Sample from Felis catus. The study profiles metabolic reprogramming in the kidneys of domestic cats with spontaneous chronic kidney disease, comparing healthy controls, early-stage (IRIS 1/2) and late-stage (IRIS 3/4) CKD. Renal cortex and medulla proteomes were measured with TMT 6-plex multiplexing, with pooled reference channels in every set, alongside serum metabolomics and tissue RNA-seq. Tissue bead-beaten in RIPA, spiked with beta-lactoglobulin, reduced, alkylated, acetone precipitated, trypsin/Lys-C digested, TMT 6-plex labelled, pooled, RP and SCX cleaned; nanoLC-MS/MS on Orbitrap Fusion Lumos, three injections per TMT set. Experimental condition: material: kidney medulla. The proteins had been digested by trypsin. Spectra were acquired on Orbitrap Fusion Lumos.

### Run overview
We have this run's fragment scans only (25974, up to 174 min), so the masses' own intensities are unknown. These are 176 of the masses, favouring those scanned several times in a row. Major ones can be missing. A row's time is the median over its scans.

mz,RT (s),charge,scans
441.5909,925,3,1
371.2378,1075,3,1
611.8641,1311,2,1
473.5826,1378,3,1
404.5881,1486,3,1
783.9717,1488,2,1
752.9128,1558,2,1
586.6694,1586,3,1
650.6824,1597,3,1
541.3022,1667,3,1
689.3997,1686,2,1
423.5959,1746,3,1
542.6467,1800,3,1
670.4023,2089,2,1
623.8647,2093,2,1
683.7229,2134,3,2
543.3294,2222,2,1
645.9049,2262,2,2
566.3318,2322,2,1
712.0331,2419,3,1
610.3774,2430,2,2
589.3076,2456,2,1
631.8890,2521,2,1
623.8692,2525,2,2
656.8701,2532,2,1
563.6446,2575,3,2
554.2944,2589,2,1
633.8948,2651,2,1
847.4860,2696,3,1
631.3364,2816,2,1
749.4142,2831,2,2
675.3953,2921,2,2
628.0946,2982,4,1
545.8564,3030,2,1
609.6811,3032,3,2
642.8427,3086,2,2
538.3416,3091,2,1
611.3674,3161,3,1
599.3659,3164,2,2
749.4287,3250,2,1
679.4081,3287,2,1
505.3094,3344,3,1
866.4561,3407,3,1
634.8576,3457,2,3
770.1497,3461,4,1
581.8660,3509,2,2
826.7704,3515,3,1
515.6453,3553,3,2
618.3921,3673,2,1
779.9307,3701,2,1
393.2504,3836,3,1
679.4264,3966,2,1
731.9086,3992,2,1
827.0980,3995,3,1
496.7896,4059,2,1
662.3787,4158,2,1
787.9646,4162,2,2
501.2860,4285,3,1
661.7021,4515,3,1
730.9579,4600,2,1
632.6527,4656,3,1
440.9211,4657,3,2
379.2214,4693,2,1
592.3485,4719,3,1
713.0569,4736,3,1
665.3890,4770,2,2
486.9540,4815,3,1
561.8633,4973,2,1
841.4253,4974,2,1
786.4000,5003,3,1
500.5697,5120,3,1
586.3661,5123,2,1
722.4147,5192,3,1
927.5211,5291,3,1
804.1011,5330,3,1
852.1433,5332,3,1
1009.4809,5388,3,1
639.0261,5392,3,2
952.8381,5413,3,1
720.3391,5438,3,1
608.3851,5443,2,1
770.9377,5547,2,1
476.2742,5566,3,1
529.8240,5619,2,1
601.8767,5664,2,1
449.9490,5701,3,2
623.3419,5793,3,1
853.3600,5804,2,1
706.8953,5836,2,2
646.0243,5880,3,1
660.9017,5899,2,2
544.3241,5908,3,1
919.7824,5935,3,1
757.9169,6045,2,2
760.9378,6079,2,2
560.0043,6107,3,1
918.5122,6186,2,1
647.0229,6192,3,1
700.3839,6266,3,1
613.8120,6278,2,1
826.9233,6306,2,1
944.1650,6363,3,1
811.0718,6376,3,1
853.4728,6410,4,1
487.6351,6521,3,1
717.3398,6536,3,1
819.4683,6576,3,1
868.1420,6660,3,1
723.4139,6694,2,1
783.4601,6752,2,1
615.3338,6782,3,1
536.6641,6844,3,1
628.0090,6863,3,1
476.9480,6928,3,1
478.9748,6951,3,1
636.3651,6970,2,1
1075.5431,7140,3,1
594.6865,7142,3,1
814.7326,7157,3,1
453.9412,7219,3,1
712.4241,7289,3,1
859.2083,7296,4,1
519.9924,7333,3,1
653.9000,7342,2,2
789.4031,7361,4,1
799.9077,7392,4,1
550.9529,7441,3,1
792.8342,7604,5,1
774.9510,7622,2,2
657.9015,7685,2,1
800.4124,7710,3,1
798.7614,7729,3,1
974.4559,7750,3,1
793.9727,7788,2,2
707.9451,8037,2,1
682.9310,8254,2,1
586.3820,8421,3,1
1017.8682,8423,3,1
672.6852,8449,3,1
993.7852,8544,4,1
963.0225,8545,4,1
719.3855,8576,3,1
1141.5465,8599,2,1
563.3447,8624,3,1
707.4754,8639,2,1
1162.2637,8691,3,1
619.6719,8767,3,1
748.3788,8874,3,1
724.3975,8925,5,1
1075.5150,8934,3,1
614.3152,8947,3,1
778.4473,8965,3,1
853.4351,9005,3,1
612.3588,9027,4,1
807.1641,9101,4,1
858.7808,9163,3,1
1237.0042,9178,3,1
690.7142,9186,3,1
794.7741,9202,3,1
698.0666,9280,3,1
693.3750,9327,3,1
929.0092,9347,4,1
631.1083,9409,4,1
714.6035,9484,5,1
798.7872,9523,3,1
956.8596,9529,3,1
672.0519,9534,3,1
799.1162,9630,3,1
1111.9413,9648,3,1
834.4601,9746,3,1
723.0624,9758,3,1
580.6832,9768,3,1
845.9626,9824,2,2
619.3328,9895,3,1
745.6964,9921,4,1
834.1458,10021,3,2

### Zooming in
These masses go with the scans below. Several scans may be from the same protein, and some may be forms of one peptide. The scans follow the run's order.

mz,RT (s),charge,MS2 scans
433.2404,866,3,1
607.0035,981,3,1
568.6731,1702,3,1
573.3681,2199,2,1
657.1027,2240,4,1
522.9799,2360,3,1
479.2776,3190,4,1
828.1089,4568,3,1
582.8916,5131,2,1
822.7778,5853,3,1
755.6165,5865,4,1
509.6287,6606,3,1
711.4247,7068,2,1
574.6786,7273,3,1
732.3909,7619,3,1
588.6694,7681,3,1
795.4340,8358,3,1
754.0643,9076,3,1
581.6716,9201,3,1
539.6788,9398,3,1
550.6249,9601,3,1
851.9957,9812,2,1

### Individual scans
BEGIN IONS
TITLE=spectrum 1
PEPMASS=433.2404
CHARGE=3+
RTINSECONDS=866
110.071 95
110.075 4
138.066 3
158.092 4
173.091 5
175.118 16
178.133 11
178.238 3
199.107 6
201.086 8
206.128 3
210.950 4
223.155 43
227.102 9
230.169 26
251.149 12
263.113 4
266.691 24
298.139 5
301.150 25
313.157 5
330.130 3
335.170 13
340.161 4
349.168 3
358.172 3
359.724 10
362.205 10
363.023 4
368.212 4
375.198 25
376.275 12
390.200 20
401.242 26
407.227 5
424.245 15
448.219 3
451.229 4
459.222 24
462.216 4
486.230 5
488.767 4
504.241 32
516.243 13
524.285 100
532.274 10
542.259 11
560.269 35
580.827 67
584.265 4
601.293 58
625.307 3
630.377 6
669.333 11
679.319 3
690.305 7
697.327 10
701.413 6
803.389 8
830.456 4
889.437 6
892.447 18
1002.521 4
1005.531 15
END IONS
Assignment: HIAEEADRK[TMT6plex] (confident, 99%)
Protein: Tropomyosin 4 (TPM4, A0ABI7YWZ5)
Fragment assignments: imm. H 110.071; AE-CO internal 173.091; AE internal 201.086; a2 223.155; whole tag 230.169; b2 251.149; y2++ 266.691; AEE internal 330.130; y4++ 359.724; y1 376.275; y5++ 424.245; b4 451.229; y6++ 488.767; y7++ 524.285; y8++ 580.827; y3-NH3 630.377; y4-NH3 701.413; y5-NH3 830.456

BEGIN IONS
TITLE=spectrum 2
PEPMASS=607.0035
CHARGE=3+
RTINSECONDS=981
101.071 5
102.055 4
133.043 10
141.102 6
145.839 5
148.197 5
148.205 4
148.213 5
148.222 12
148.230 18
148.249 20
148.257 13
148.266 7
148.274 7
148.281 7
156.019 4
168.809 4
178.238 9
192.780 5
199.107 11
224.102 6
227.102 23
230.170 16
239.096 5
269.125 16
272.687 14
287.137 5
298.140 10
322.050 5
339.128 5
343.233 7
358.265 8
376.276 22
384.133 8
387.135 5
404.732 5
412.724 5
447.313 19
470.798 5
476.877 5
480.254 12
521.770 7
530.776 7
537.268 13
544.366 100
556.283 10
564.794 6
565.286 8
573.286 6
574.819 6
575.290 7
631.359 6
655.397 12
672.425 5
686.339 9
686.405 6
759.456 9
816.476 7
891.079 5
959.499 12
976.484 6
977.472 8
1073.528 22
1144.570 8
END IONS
Assignment: [TMT6plex]-KPSGSSADTSQPAK[TMT6plex] (tentative, 50%) or K[TMT6plex]PSGSSADTSQPAK[TMT6plex] (tentative, 45%)
The doubt is over which residue is modified.
Protein: Inter-alpha-trypsin inhibitor heavy chain 4 (ITIH4, A0ABI7XZM6)
Fragment assignments under the best match: imm. Q 101.071; whole tag 230.170; y3++ 272.687; b1 358.265; y1 376.276; y2 447.313; b8++ 480.254; b9-H2O++ 521.770; b9++ 530.776; y3 544.366; b10-H2O++ 565.286; y4-NH3 655.397; y4 672.425; b5 686.405; y5 759.456; b8 959.499

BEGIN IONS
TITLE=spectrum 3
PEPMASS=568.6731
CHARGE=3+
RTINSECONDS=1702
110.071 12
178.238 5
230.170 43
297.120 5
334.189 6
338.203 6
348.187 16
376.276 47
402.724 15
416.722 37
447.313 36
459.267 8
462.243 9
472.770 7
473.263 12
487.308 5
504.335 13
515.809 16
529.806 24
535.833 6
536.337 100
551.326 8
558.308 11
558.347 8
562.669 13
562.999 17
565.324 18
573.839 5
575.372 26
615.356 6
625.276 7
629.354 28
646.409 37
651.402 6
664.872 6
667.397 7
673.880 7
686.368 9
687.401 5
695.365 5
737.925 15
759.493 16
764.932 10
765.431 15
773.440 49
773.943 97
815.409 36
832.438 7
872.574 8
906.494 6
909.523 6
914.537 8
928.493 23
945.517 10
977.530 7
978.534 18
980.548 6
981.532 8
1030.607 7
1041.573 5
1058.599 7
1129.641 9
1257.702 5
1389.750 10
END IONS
Assignment: [TMT6plex]-TSREEILAQAK[TMT6plex] (confident, 99%)
Protein: Myosin-9 (MYH9, A0ABI7YXZ1)
Fragment assignments: whole tag 230.170; y1 376.276; b5++ 416.722; y2 447.313; b6++ 473.263; b7++ 529.806; y3-NH3 558.347; prec-H2O+++ 562.669; prec-NH3+++ 562.999; b8++ 565.324; y3 575.372; b9++ 629.354; y4 646.409; b10++ 664.872; b4-NH3 686.368; y10++ 687.401; y5 759.493; b5-NH3 815.409; b5 832.438; y6 872.574; b6-NH3 928.493; b6 945.517; a7 1030.607; b7-NH3 1041.573; b7 1058.599; b8 1129.641; b9 1257.702

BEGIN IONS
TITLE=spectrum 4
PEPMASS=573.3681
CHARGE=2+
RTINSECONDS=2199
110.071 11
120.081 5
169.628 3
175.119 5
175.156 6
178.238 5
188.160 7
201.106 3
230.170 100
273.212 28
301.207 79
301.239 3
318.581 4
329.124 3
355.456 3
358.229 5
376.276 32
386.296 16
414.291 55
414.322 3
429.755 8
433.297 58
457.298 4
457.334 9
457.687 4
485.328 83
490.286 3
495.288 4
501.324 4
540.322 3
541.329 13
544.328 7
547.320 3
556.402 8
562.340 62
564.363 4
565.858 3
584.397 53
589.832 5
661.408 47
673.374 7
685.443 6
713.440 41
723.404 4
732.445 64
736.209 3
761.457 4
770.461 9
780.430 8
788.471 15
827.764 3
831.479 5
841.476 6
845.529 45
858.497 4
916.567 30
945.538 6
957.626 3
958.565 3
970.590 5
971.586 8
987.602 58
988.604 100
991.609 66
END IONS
Assignment: [TMT6plex]-ALAVEGK[TMT6plex] (confident, 99%)
Protein: Spectrin beta chain (SPTBN1, A0ABI7VRP5)
Fragment assignments: whole tag 230.170; a1 273.212; b1 301.207; y1 376.276; a2 386.296; b2 414.291; y2 433.297; a3 457.334; b3 485.328; y3-H2O 544.328; a4 556.402; y3 562.340; prec-H2O++ 564.363; b4 584.397; y4 661.408; a5 685.443; b5 713.440; y5 732.445; b6 770.461; y6 845.529

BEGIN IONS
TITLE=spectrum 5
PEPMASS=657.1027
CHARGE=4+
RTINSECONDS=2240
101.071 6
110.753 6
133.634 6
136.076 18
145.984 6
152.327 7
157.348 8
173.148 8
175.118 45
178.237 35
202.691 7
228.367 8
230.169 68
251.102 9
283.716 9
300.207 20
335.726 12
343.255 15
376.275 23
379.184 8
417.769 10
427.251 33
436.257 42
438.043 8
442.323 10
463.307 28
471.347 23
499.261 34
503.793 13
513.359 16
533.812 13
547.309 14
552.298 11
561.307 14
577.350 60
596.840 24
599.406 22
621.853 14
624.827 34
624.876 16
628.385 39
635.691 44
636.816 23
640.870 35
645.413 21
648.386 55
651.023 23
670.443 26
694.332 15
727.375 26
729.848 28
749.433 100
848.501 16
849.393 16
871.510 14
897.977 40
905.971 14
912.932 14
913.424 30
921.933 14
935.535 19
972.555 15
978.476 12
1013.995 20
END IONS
Assignment: K[TMT6plex]IQALQQQADEAEDRAQGLQR (fairly confident, 90%)
Protein: Tropomyosin 4 (TPM4, A0ABI7YWZ5)
Fragment assignments: imm. Q 101.071; y1 175.118; whole tag 230.169; b3++ 300.207; b4++ 335.726; b2 471.347; b3 599.406; y11++ 636.816; b4 670.443; y12++ 694.332; y13++ 729.848; y15-NH3++ 849.393; y16-H2O++ 912.932; y16-NH3++ 913.424; y16++ 921.933; y17++ 978.476; y18++ 1013.995

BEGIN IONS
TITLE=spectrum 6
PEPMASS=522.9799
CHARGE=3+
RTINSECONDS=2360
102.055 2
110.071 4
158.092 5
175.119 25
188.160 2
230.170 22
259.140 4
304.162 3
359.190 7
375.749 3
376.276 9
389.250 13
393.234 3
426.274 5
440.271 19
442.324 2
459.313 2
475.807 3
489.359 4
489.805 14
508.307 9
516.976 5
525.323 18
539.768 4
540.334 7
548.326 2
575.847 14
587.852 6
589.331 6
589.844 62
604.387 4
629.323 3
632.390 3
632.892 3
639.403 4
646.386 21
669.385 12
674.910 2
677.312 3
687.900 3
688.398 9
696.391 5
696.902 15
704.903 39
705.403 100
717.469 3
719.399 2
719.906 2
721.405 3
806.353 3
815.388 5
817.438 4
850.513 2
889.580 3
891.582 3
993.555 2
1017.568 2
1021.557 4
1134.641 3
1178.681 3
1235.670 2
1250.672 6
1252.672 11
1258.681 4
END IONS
Assignment: [TMT6plex]-YK[TMT6plex]EVAELTR (confident, 99%)
Protein: Spectrin beta chain (SPTBN1, A0ABI7VRP5)
Fragment assignments: imm. E 102.055; y1-NH3 158.092; y1 175.119; whole tag 230.170; y2-NH3 259.140; b2++ 375.749; y3 389.250; b1 393.234; b3++ 440.271; b4++ 489.805; prec-H2O+++ 516.976; b5++ 525.323; y8++ 587.852; y5 589.331; b6++ 589.844; b7++ 646.386; b8-H2O++ 687.900; y6 688.398; y7 817.438; b6 1178.681

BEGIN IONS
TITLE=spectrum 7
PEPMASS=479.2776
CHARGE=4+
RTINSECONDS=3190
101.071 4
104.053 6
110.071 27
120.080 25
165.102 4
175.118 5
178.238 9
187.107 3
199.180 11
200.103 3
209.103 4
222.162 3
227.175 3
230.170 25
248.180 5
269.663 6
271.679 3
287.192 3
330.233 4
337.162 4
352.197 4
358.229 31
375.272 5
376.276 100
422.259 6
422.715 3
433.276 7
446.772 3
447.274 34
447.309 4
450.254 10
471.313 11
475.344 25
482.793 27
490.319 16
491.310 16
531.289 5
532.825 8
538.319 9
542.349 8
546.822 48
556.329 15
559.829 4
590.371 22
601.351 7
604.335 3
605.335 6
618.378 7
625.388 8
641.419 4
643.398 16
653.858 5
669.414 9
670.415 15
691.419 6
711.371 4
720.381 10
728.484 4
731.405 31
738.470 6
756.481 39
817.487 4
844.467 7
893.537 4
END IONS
Assignment: [TMT6plex]-QIATLHAQMTDVK[TMT6plex] (confident, 99%)
Protein: Myosin-9 (MYH9, A0ABI7YXZ1)
Fragment assignments: imm. Q 101.071; imm. M 104.053; imm. H 110.071; AQ internal 200.103; HA internal 209.103; whole tag 230.170; a1 330.233; HAQ internal 337.162; TLH internal 352.197; b1 358.229; y1 376.276; b6++ 447.274; b2 471.313; y2 475.344; b7++ 482.793; b3 542.349; b8++ 546.822; y3 590.371; b4-H2O 625.388; b4 643.398; b10-H2O++ 653.858; y4 691.419; b11-H2O++ 711.371; b11++ 720.381; a5 728.484; b5-H2O 738.470; b5 756.481; b6 893.537

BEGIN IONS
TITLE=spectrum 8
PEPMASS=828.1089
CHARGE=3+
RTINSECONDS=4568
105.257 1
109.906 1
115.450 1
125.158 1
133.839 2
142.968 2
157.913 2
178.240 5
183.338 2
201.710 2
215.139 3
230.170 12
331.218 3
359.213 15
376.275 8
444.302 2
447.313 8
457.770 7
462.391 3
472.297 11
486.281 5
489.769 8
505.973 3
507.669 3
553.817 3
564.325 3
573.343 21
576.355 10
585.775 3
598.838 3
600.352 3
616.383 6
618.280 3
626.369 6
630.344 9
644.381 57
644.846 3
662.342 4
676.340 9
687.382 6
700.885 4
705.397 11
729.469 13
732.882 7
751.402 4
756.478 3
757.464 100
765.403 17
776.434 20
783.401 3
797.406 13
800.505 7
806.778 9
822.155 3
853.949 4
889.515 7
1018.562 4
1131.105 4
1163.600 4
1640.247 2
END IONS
Assignment: [TMT6plex]-K[TMT6plex]M[Oxidation]EDGVGC[Carbamidomethyl]LEIAEEAK[TMT6plex] (confident, 99%)
Protein: Myosin-9 (MYH9, A0ABI7YXZ1)
Fragment assignments: whole tag 230.170; y1 376.275; y2 447.313; b4++ 489.769; y3 576.355; b8++ 676.340; y4-H2O 687.382; y4 705.397; b9++ 732.882; y5 776.434; b10++ 797.406; prec-CH4SO+++ 806.778; b11++ 853.949; y6 889.515; y7 1018.562

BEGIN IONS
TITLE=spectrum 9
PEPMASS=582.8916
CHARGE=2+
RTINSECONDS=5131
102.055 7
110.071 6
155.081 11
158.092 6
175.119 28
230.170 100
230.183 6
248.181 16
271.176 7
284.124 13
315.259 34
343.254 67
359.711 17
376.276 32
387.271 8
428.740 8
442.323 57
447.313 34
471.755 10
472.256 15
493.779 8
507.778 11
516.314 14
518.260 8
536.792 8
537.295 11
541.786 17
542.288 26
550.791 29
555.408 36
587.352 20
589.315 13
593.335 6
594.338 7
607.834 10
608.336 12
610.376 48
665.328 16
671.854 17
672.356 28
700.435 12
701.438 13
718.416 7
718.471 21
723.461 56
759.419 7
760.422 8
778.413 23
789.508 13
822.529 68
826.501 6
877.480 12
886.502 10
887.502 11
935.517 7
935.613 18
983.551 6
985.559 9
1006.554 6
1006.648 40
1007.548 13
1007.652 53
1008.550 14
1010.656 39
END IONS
Assignment: not identified

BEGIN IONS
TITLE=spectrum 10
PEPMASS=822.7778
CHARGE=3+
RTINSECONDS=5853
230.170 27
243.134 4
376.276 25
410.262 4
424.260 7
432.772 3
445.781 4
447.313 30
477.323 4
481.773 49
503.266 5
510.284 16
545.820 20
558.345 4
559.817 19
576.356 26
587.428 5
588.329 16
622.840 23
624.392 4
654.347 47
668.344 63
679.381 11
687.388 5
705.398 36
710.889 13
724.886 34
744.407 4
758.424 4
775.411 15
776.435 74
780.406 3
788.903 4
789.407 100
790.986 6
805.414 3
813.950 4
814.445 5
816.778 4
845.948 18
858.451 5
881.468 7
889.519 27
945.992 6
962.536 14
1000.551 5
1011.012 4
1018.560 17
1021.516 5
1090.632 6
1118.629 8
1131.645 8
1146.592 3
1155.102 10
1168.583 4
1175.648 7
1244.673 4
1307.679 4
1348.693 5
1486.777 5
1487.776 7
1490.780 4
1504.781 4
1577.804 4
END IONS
Against scan 8, the neutral mass is about 15.99 Da lighter. Recurring here: that scan's y1, y2, y3, y4, y5, y6 and y7. Shifted by that mass, divided by the ion's charge: that scan's b4++ to 481.773, b8++ to 668.344, b9++ to 724.886, b10++ to 789.407, b11++ to 845.948.
Assignment: [TMT6plex]-K[TMT6plex]MEDGVGC[Carbamidomethyl]LEIAEEAK[TMT6plex] (confident, 99%)
Protein: Myosin-9 (MYH9, A0ABI7YXZ1)
Fragment assignments: whole tag 230.170; LE internal 243.134; y1 376.276; b3++ 424.260; y2 447.313; b4++ 481.773; b5++ 510.284; y3-H2O 558.345; b6++ 559.817; y3 576.356; b1 587.428; b7++ 588.329; b8++ 668.344; y4-H2O 687.388; y4 705.398; b9++ 724.886; y5-H2O 758.424; y5 776.435; b10-H2O++ 780.406; b10++ 789.407; prec-H2O+++ 816.778; b11++ 845.948; b12++ 881.468; y6 889.519; b13++ 945.992; b4 962.536; y7-H2O 1000.551; y7 1018.560; a6 1090.632; b6 1118.629; y8 1131.645; b7 1175.648; y10 1348.693; y12-H2O 1486.777; y12-H2O 13C 1487.776; y12 1504.781; b10 1577.804

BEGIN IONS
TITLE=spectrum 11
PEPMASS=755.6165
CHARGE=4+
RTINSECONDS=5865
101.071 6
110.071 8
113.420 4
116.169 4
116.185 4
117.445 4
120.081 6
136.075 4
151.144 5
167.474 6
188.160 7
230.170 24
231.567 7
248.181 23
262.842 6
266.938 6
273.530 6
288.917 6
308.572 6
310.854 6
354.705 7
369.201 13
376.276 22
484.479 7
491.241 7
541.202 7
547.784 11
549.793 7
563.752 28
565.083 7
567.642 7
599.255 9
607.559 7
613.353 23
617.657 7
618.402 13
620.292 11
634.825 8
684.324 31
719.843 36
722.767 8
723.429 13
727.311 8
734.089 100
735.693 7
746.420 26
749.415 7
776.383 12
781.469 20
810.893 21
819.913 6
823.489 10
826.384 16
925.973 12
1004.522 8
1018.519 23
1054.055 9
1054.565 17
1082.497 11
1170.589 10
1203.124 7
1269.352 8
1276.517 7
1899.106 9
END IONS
Assignment: [TMT6plex]-HC[Carbamidomethyl]AFEHDIQALSAQVQQVQDDGHR as its M+1 isotope (fairly confident, 90%)
Protein: a variant or close relative of Spectrin beta chain (SPTBN1, A0ABI7VRP5)
Fragment assignments: imm. Q 101.071; imm. H 110.071; imm. F 120.081; whole tag 230.170; y3 369.201; b7++ 563.752; y5 599.255; b8++ 620.292; b9++ 684.324; b10++ 719.843; y6 727.311; b11++ 776.383; b12-H2O++ 810.893; y7 826.384; y9 1082.497

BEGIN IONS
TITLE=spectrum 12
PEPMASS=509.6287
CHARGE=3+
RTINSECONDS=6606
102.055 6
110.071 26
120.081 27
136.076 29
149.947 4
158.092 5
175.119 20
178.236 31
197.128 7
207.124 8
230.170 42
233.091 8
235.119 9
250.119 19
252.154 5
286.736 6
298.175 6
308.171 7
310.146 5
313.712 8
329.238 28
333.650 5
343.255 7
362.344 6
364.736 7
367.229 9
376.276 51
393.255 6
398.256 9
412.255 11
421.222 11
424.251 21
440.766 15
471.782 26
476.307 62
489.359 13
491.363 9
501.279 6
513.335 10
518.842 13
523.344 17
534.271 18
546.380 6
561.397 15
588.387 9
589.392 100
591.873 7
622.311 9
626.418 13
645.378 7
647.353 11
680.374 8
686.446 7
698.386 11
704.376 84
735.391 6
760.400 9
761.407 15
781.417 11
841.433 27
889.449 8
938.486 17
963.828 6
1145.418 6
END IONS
Assignment: [TMT6plex]-VFIPHGLIMDR (confident, 99%)
Protein: Hypoxanthine phosphoribosyltransferase (HPRT1, A0ABI7W531)
Fragment assignments: imm. H 110.071; imm. F 120.081; y1-NH3 158.092; y1 175.119; PH-CO internal 207.124; whole tag 230.170; PH internal 235.119; HGL internal 308.171; b1 329.238; b5++ 412.255; y7++ 421.222; b6++ 440.766; b2 476.307; y4 534.271; a3 561.397; b3 589.392; y5 647.353; b4 686.446; y6 704.376; y7 841.433; y8 938.486

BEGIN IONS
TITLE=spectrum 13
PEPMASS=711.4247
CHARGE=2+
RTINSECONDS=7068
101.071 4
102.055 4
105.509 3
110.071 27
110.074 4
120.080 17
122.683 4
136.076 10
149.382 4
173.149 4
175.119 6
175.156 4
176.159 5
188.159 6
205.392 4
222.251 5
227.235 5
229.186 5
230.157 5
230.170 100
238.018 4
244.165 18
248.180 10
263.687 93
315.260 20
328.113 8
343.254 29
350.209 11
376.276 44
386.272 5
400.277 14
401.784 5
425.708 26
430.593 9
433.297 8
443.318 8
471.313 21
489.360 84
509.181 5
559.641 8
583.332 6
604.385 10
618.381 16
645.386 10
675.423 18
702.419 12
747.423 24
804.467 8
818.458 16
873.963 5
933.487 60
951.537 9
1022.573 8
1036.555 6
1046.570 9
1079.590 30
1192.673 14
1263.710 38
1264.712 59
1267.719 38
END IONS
Assignment: [TMT6plex]-LGAFEADLK[TMT6plex] (confident, 99%)
Protein: Utrophin (UTRN, A0ABI7X2K6)
Fragment assignments: imm. E 102.055; imm. F 120.080; whole tag 230.170; a1 315.260; b1 343.254; y1 376.276; b2 400.277; a3 443.318; b3 471.313; y2 489.360; y3 604.385; b4 618.381; y4 675.423; prec-H2O++ 702.419; b5 747.423; y5 804.467; b6 818.458; b7 933.487; y6 951.537; y7 1022.573; b8 1046.570; y8 1079.590

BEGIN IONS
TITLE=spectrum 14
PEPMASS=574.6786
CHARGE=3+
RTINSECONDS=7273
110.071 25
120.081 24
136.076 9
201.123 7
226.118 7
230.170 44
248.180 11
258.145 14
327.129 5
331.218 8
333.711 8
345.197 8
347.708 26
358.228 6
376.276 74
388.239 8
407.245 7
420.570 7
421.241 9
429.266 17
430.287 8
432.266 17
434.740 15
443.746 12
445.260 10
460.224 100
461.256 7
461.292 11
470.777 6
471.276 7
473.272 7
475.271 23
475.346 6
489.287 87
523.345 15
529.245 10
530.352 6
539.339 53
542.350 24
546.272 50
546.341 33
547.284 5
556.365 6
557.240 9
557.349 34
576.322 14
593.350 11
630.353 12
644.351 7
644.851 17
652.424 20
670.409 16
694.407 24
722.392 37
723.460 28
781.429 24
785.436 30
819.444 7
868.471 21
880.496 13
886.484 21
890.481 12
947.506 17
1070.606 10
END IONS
Assignment: [TMT6plex]-QALQDTLALYK[TMT6plex] (confident, 99%)
Protein: Spectrin beta chain (SPTBN1, A0ABI7VRP5)
Fragment assignments: imm. Y 136.076; whole tag 230.170; b1 358.228; y1 376.276; b2 429.266; y2 539.339; b3 542.350; y3 652.424; b4 670.409; y4 723.460; b5 785.436; b6-H2O 868.471; b6 886.484; b8 1070.606

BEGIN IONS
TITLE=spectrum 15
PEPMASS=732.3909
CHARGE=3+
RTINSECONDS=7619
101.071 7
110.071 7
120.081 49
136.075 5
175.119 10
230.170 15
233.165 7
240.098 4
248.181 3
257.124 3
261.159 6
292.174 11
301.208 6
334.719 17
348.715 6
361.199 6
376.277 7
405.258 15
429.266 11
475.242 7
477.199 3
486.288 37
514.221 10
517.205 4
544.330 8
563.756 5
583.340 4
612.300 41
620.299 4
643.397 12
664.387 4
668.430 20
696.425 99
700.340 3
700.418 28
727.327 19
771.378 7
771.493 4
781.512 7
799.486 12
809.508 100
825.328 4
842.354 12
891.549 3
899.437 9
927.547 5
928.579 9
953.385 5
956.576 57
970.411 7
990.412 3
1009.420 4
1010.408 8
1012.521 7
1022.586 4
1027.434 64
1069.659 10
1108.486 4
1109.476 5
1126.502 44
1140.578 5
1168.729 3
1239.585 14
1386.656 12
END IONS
Assignment: [TMT6plex]-NSLVGVQQQLQAFNTYR (fairly confident, 90%)
Protein: Spectrin beta chain (SPTBN1, A0ABI7VRP5)
Fragment assignments: imm. Q 101.071; imm. F 120.081; imm. Y 136.075; y1 175.119; whole tag 230.170; b3 544.330; b4 643.397; y5 700.340; b5 700.418; y6 771.378; a6 771.493; b6 799.486; y7 899.437; b7 927.547; y8 1012.521; y9 1140.578

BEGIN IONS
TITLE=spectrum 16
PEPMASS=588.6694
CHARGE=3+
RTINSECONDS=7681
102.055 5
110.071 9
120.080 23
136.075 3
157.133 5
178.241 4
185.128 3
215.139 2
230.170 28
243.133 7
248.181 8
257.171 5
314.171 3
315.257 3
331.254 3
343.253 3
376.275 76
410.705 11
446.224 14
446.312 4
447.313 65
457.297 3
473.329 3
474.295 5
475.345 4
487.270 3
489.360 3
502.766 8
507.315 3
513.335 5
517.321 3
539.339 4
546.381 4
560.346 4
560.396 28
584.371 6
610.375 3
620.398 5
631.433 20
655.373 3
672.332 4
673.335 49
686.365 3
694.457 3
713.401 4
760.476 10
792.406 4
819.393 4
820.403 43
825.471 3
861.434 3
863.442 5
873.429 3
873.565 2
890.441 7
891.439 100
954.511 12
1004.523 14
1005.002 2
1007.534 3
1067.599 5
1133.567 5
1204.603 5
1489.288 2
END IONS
Assignment: [TMT6plex]-EQADFAIEALAK[TMT6plex] (tentative, 50%) or [TMT6plex]-EQADFALEALAK[TMT6plex] (tentative, 50%)
I/L variants: identical fragment masses.
Protein: Myosin-9 (MYH9, A0ABI7YXZ1)
Fragment assignments under the best match: imm. E 102.055; imm. F 120.080; AI-CO internal 157.133; AI internal 185.128; IE-CO internal 215.139; whole tag 230.170; IE internal 243.133; AIE internal 314.171; y1 376.275; y2 447.313; b2 487.270; y3 560.396; y4 631.433; b4 673.335; y5 760.476; a5 792.406; b5 820.403; a6 863.442; b6-H2O 873.429; y6 873.565; b6 891.439; b7 1004.523; b8 1133.567; b9 1204.603

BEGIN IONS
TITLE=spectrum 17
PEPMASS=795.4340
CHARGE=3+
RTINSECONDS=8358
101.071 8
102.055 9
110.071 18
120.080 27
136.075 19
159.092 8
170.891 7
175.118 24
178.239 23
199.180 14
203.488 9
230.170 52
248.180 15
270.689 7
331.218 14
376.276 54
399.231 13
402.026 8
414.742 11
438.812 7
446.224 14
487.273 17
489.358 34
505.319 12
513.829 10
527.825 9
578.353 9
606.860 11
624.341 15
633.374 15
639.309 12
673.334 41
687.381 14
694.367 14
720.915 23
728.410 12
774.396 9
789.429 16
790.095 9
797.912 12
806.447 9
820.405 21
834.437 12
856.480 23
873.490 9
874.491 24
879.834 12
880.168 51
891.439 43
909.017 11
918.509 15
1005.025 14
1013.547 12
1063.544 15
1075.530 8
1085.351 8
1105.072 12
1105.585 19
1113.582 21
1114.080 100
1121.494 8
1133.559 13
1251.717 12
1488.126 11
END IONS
Assignment: [TMT6plex]-EQADFAIEALAK[TMT6plex]ATYER (tentative, 50%) or [TMT6plex]-EQADFALEALAK[TMT6plex]ATYER (tentative, 50%)
I/L variants: identical fragment masses.
Protein: Myosin-9 (MYH9, A0ABI7YXZ1)
Fragment assignments under the best match: imm. Q 101.071; imm. E 102.055; imm. F 120.080; imm. Y 136.075; y1 175.118; whole tag 230.170; a1 331.218; b2 487.273; y5 639.309; b4 673.334; prec-H2O+++ 789.429; b5 820.405; y13++ 856.480; b12++ 873.490; b6 891.439; b13++ 909.017; y16-NH3++ 1005.025; y16++ 1013.547; b16++ 1105.585; b8 1133.559; y9 1251.717

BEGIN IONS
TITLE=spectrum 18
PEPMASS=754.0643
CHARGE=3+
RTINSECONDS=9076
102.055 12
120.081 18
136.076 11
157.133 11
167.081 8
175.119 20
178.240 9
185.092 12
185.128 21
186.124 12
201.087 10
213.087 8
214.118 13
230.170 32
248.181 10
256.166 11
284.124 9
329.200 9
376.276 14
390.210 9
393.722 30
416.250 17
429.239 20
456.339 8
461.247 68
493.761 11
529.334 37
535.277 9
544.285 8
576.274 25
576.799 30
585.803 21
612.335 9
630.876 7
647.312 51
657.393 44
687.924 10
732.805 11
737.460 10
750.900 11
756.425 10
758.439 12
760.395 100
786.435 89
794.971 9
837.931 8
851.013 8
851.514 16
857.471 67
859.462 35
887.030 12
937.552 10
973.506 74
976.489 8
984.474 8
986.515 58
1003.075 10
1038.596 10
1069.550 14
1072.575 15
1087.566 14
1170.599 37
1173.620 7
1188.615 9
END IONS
Assignment: [TMT6plex]-WIQEAETTVNVLADASQR (confident, 99%)
Protein: Utrophin (UTRN, A0ABI7X2K6)
Fragment assignments: imm. E 102.055; LA-CO internal 157.133; y1 175.119; LA internal 185.128; VN-CO internal 186.124; EA internal 201.087; VN internal 214.118; whole tag 230.170; y3 390.210; b1 416.250; y4 461.247; b2 529.334; y5 576.274; y6 647.312; b3 657.393; a4 758.439; y7 760.395; b4 786.435; b5 857.471; y8 859.462; y9 973.506; b6 986.515; b7-H2O 1069.550; y10 1072.575; b7 1087.566; b8-H2O 1170.599; y11 1173.620; b8 1188.615

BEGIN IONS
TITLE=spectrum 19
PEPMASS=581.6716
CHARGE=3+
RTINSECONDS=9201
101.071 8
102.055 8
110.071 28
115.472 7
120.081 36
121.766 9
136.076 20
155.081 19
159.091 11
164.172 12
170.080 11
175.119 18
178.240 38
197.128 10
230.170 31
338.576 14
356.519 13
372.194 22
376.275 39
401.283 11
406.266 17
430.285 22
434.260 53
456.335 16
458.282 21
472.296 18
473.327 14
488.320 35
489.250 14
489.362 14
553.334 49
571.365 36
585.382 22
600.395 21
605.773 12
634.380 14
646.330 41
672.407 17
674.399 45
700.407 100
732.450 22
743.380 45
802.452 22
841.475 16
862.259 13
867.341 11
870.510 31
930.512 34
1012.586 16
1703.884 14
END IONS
Assignment: [TMT6plex]-DILEIGAQWSILR (confident, 99%)
Protein: 26S proteasome non-ATPase regulatory subunit 8 (PSMD8, A0ABI8AHL7)
Fragment assignments: imm. Q 101.071; imm. E 102.055; imm. W 159.091; y1 175.119; whole tag 230.170; y3 401.283; a2 430.285; b2 458.282; y4 488.320; b3 571.365; a4 672.407; y5 674.399; b4 700.407; y6 802.452; b6 870.510; y8 930.512

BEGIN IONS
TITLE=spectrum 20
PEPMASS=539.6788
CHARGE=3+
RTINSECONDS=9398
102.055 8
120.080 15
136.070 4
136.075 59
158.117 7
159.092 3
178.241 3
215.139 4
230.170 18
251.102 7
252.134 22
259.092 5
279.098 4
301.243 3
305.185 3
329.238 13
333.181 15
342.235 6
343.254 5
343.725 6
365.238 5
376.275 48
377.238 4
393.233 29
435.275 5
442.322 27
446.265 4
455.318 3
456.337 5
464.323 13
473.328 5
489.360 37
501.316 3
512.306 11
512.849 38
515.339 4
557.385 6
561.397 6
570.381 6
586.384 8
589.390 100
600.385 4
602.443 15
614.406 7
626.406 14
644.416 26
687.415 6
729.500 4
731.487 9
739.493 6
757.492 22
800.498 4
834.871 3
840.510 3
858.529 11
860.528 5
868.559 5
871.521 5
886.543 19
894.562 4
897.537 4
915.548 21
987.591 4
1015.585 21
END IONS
Assignment: [TMT6plex]-LLTSLEELIK[TMT6plex] (confident, 99%)
Protein: Utrophin (UTRN, A0ABI7X2K6)
Fragment assignments: imm. E 102.055; whole tag 230.170; b1 343.254; y1 376.275; b2 456.337; y2 489.360; b3 557.385; y3 602.443; b4-H2O 626.406; b4 644.416; y4 731.487; b5-H2O 739.493; y5 860.528; b6 886.543; a7 987.591; b7 1015.585

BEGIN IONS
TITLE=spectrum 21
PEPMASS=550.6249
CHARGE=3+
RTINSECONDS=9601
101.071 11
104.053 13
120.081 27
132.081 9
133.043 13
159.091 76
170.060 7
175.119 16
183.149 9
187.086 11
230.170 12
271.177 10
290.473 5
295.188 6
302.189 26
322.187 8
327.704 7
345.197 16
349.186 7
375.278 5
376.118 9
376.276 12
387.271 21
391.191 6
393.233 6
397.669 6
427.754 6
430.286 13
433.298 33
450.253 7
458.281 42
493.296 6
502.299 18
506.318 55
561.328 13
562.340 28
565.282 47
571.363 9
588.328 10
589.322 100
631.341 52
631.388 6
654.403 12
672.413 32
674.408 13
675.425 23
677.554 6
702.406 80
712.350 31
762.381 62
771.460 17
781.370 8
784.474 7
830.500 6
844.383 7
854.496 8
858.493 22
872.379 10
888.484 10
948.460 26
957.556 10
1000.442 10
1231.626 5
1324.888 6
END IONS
Assignment: [TMT6plex]-DLMLWMEDVIR (confident, 99%)
Protein: Spectrin beta chain (SPTBN1, A0ABI7VRP5)
Fragment assignments: imm. M 104.053; imm. W 159.091; y1 175.119; whole tag 230.170; y2-NH3 271.177; b1 345.197; MED internal 376.118; y3 387.271; a2 430.286; b2 458.281; y4 502.299; a3 561.328; b3 589.322; y5 631.341; a4 674.408; b4 702.406; y6 762.381; b5 888.484; y7 948.460

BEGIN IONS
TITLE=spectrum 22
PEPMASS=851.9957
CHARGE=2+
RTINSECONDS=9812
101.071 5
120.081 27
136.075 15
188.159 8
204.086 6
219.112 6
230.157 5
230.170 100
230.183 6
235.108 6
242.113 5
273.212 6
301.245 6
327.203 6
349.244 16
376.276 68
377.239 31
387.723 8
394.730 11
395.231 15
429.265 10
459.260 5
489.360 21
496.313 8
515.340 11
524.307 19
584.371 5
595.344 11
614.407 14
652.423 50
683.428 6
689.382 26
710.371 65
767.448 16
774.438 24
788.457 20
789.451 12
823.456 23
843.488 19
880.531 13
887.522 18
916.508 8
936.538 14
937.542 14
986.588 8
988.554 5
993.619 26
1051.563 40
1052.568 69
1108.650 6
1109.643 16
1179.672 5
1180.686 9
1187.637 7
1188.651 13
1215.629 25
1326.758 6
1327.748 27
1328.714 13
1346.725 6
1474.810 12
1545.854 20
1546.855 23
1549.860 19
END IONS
Assignment: [TMT6plex]-FFADLLDYIK[TMT6plex] (confident, 99%)
Protein: Hypoxanthine phosphoribosyltransferase (HPRT1, A0ABI7W531)
Fragment assignments: imm. F 120.081; imm. Y 136.075; FA internal 219.112; whole tag 230.170; a1 349.244; y1 376.276; b1 377.239; y2 489.360; a2 496.313; b2 524.307; b3 595.344; y3 652.423; b4 710.371; y4 767.448; b5 823.456; prec-NH3++ 843.488; y5 880.531; b6 936.538; b6 13C 937.542; y6 993.619; b7 1051.563; y7 1108.650; y8 1179.672; y9 1326.758

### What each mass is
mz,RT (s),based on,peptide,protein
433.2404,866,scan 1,HIAEEADRK[TMT6plex],TPM4
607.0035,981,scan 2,[TMT6plex]-KPSGSSADTSQPAK[TMT6plex] (site uncertain),ITIH4
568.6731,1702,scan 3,[TMT6plex]-TSREEILAQAK[TMT6plex],MYH9
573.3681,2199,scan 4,[TMT6plex]-ALAVEGK[TMT6plex],SPTBN1
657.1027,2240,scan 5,K[TMT6plex]IQALQQQADEAEDRAQGLQR,TPM4
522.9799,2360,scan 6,[TMT6plex]-YK[TMT6plex]EVAELTR,SPTBN1
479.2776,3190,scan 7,[TMT6plex]-QIATLHAQMTDVK[TMT6plex],MYH9
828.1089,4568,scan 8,[TMT6plex]-K[TMT6plex]M[Oxidation]EDGVGC[Carbamidomethyl]LEIAEEAK[TMT6plex],MYH9
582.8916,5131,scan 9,unlabelled,-
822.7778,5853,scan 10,[TMT6plex]-K[TMT6plex]MEDGVGC[Carbamidomethyl]LEIAEEAK[TMT6plex],MYH9
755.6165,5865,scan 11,[TMT6plex]-HC[Carbamidomethyl]AFEHDIQALSAQVQQVQDDGHR as its M+1 isotope,a variant or close relative of SPTBN1
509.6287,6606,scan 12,[TMT6plex]-VFIPHGLIMDR,HPRT1
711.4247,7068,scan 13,[TMT6plex]-LGAFEADLK[TMT6plex],UTRN
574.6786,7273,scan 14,[TMT6plex]-QALQDTLALYK[TMT6plex],SPTBN1
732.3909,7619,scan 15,[TMT6plex]-NSLVGVQQQLQAFNTYR,SPTBN1
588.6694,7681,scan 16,[TMT6plex]-EQADFAIEALAK[TMT6plex] (I or L uncertain),MYH9
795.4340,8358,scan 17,[TMT6plex]-EQADFAIEALAK[TMT6plex]ATYER (I or L uncertain),MYH9
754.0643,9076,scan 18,[TMT6plex]-WIQEAETTVNVLADASQR,UTRN
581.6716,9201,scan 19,[TMT6plex]-DILEIGAQWSILR,PSMD8
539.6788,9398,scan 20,[TMT6plex]-LLTSLEELIK[TMT6plex],UTRN
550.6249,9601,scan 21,[TMT6plex]-DLMLWMEDVIR,SPTBN1
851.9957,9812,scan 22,[TMT6plex]-FFADLLDYIK[TMT6plex],HPRT1

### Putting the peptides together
- Scans 1 and 5: 2 peptides of Tropomyosin 4 (TPM4, A0ABI7YWZ5). These scans cover residues 13-33 and 117-125 of its 248 residues.
- Scans 3, 7, 8, 10, 16 and 17: 5 peptides of Myosin-9 (MYH9, A0ABI7YXZ1). These scans cover residues 408-424, 1379-1391, 1393-1408 and 1680-1690 of its 1981 residues.
- Scans 4, 6, 11, 14, 15 and 21: 6 peptides of Spectrin beta chain (SPTBN1, A0ABI7VRP5) or of its close relatives.
- Scans 12 and 22: 2 peptides of Hypoxanthine phosphoribosyltransferase (HPRT1, A0ABI7W531). These scans cover residues 35-45 and 74-83 of its 209 residues.
- Scans 13, 18 and 20: 3 peptides of Utrophin (UTRN, A0ABI7X2K6). These scans cover residues 1021-1029, 2462-2479 and 2568-2577 of its 3436 residues.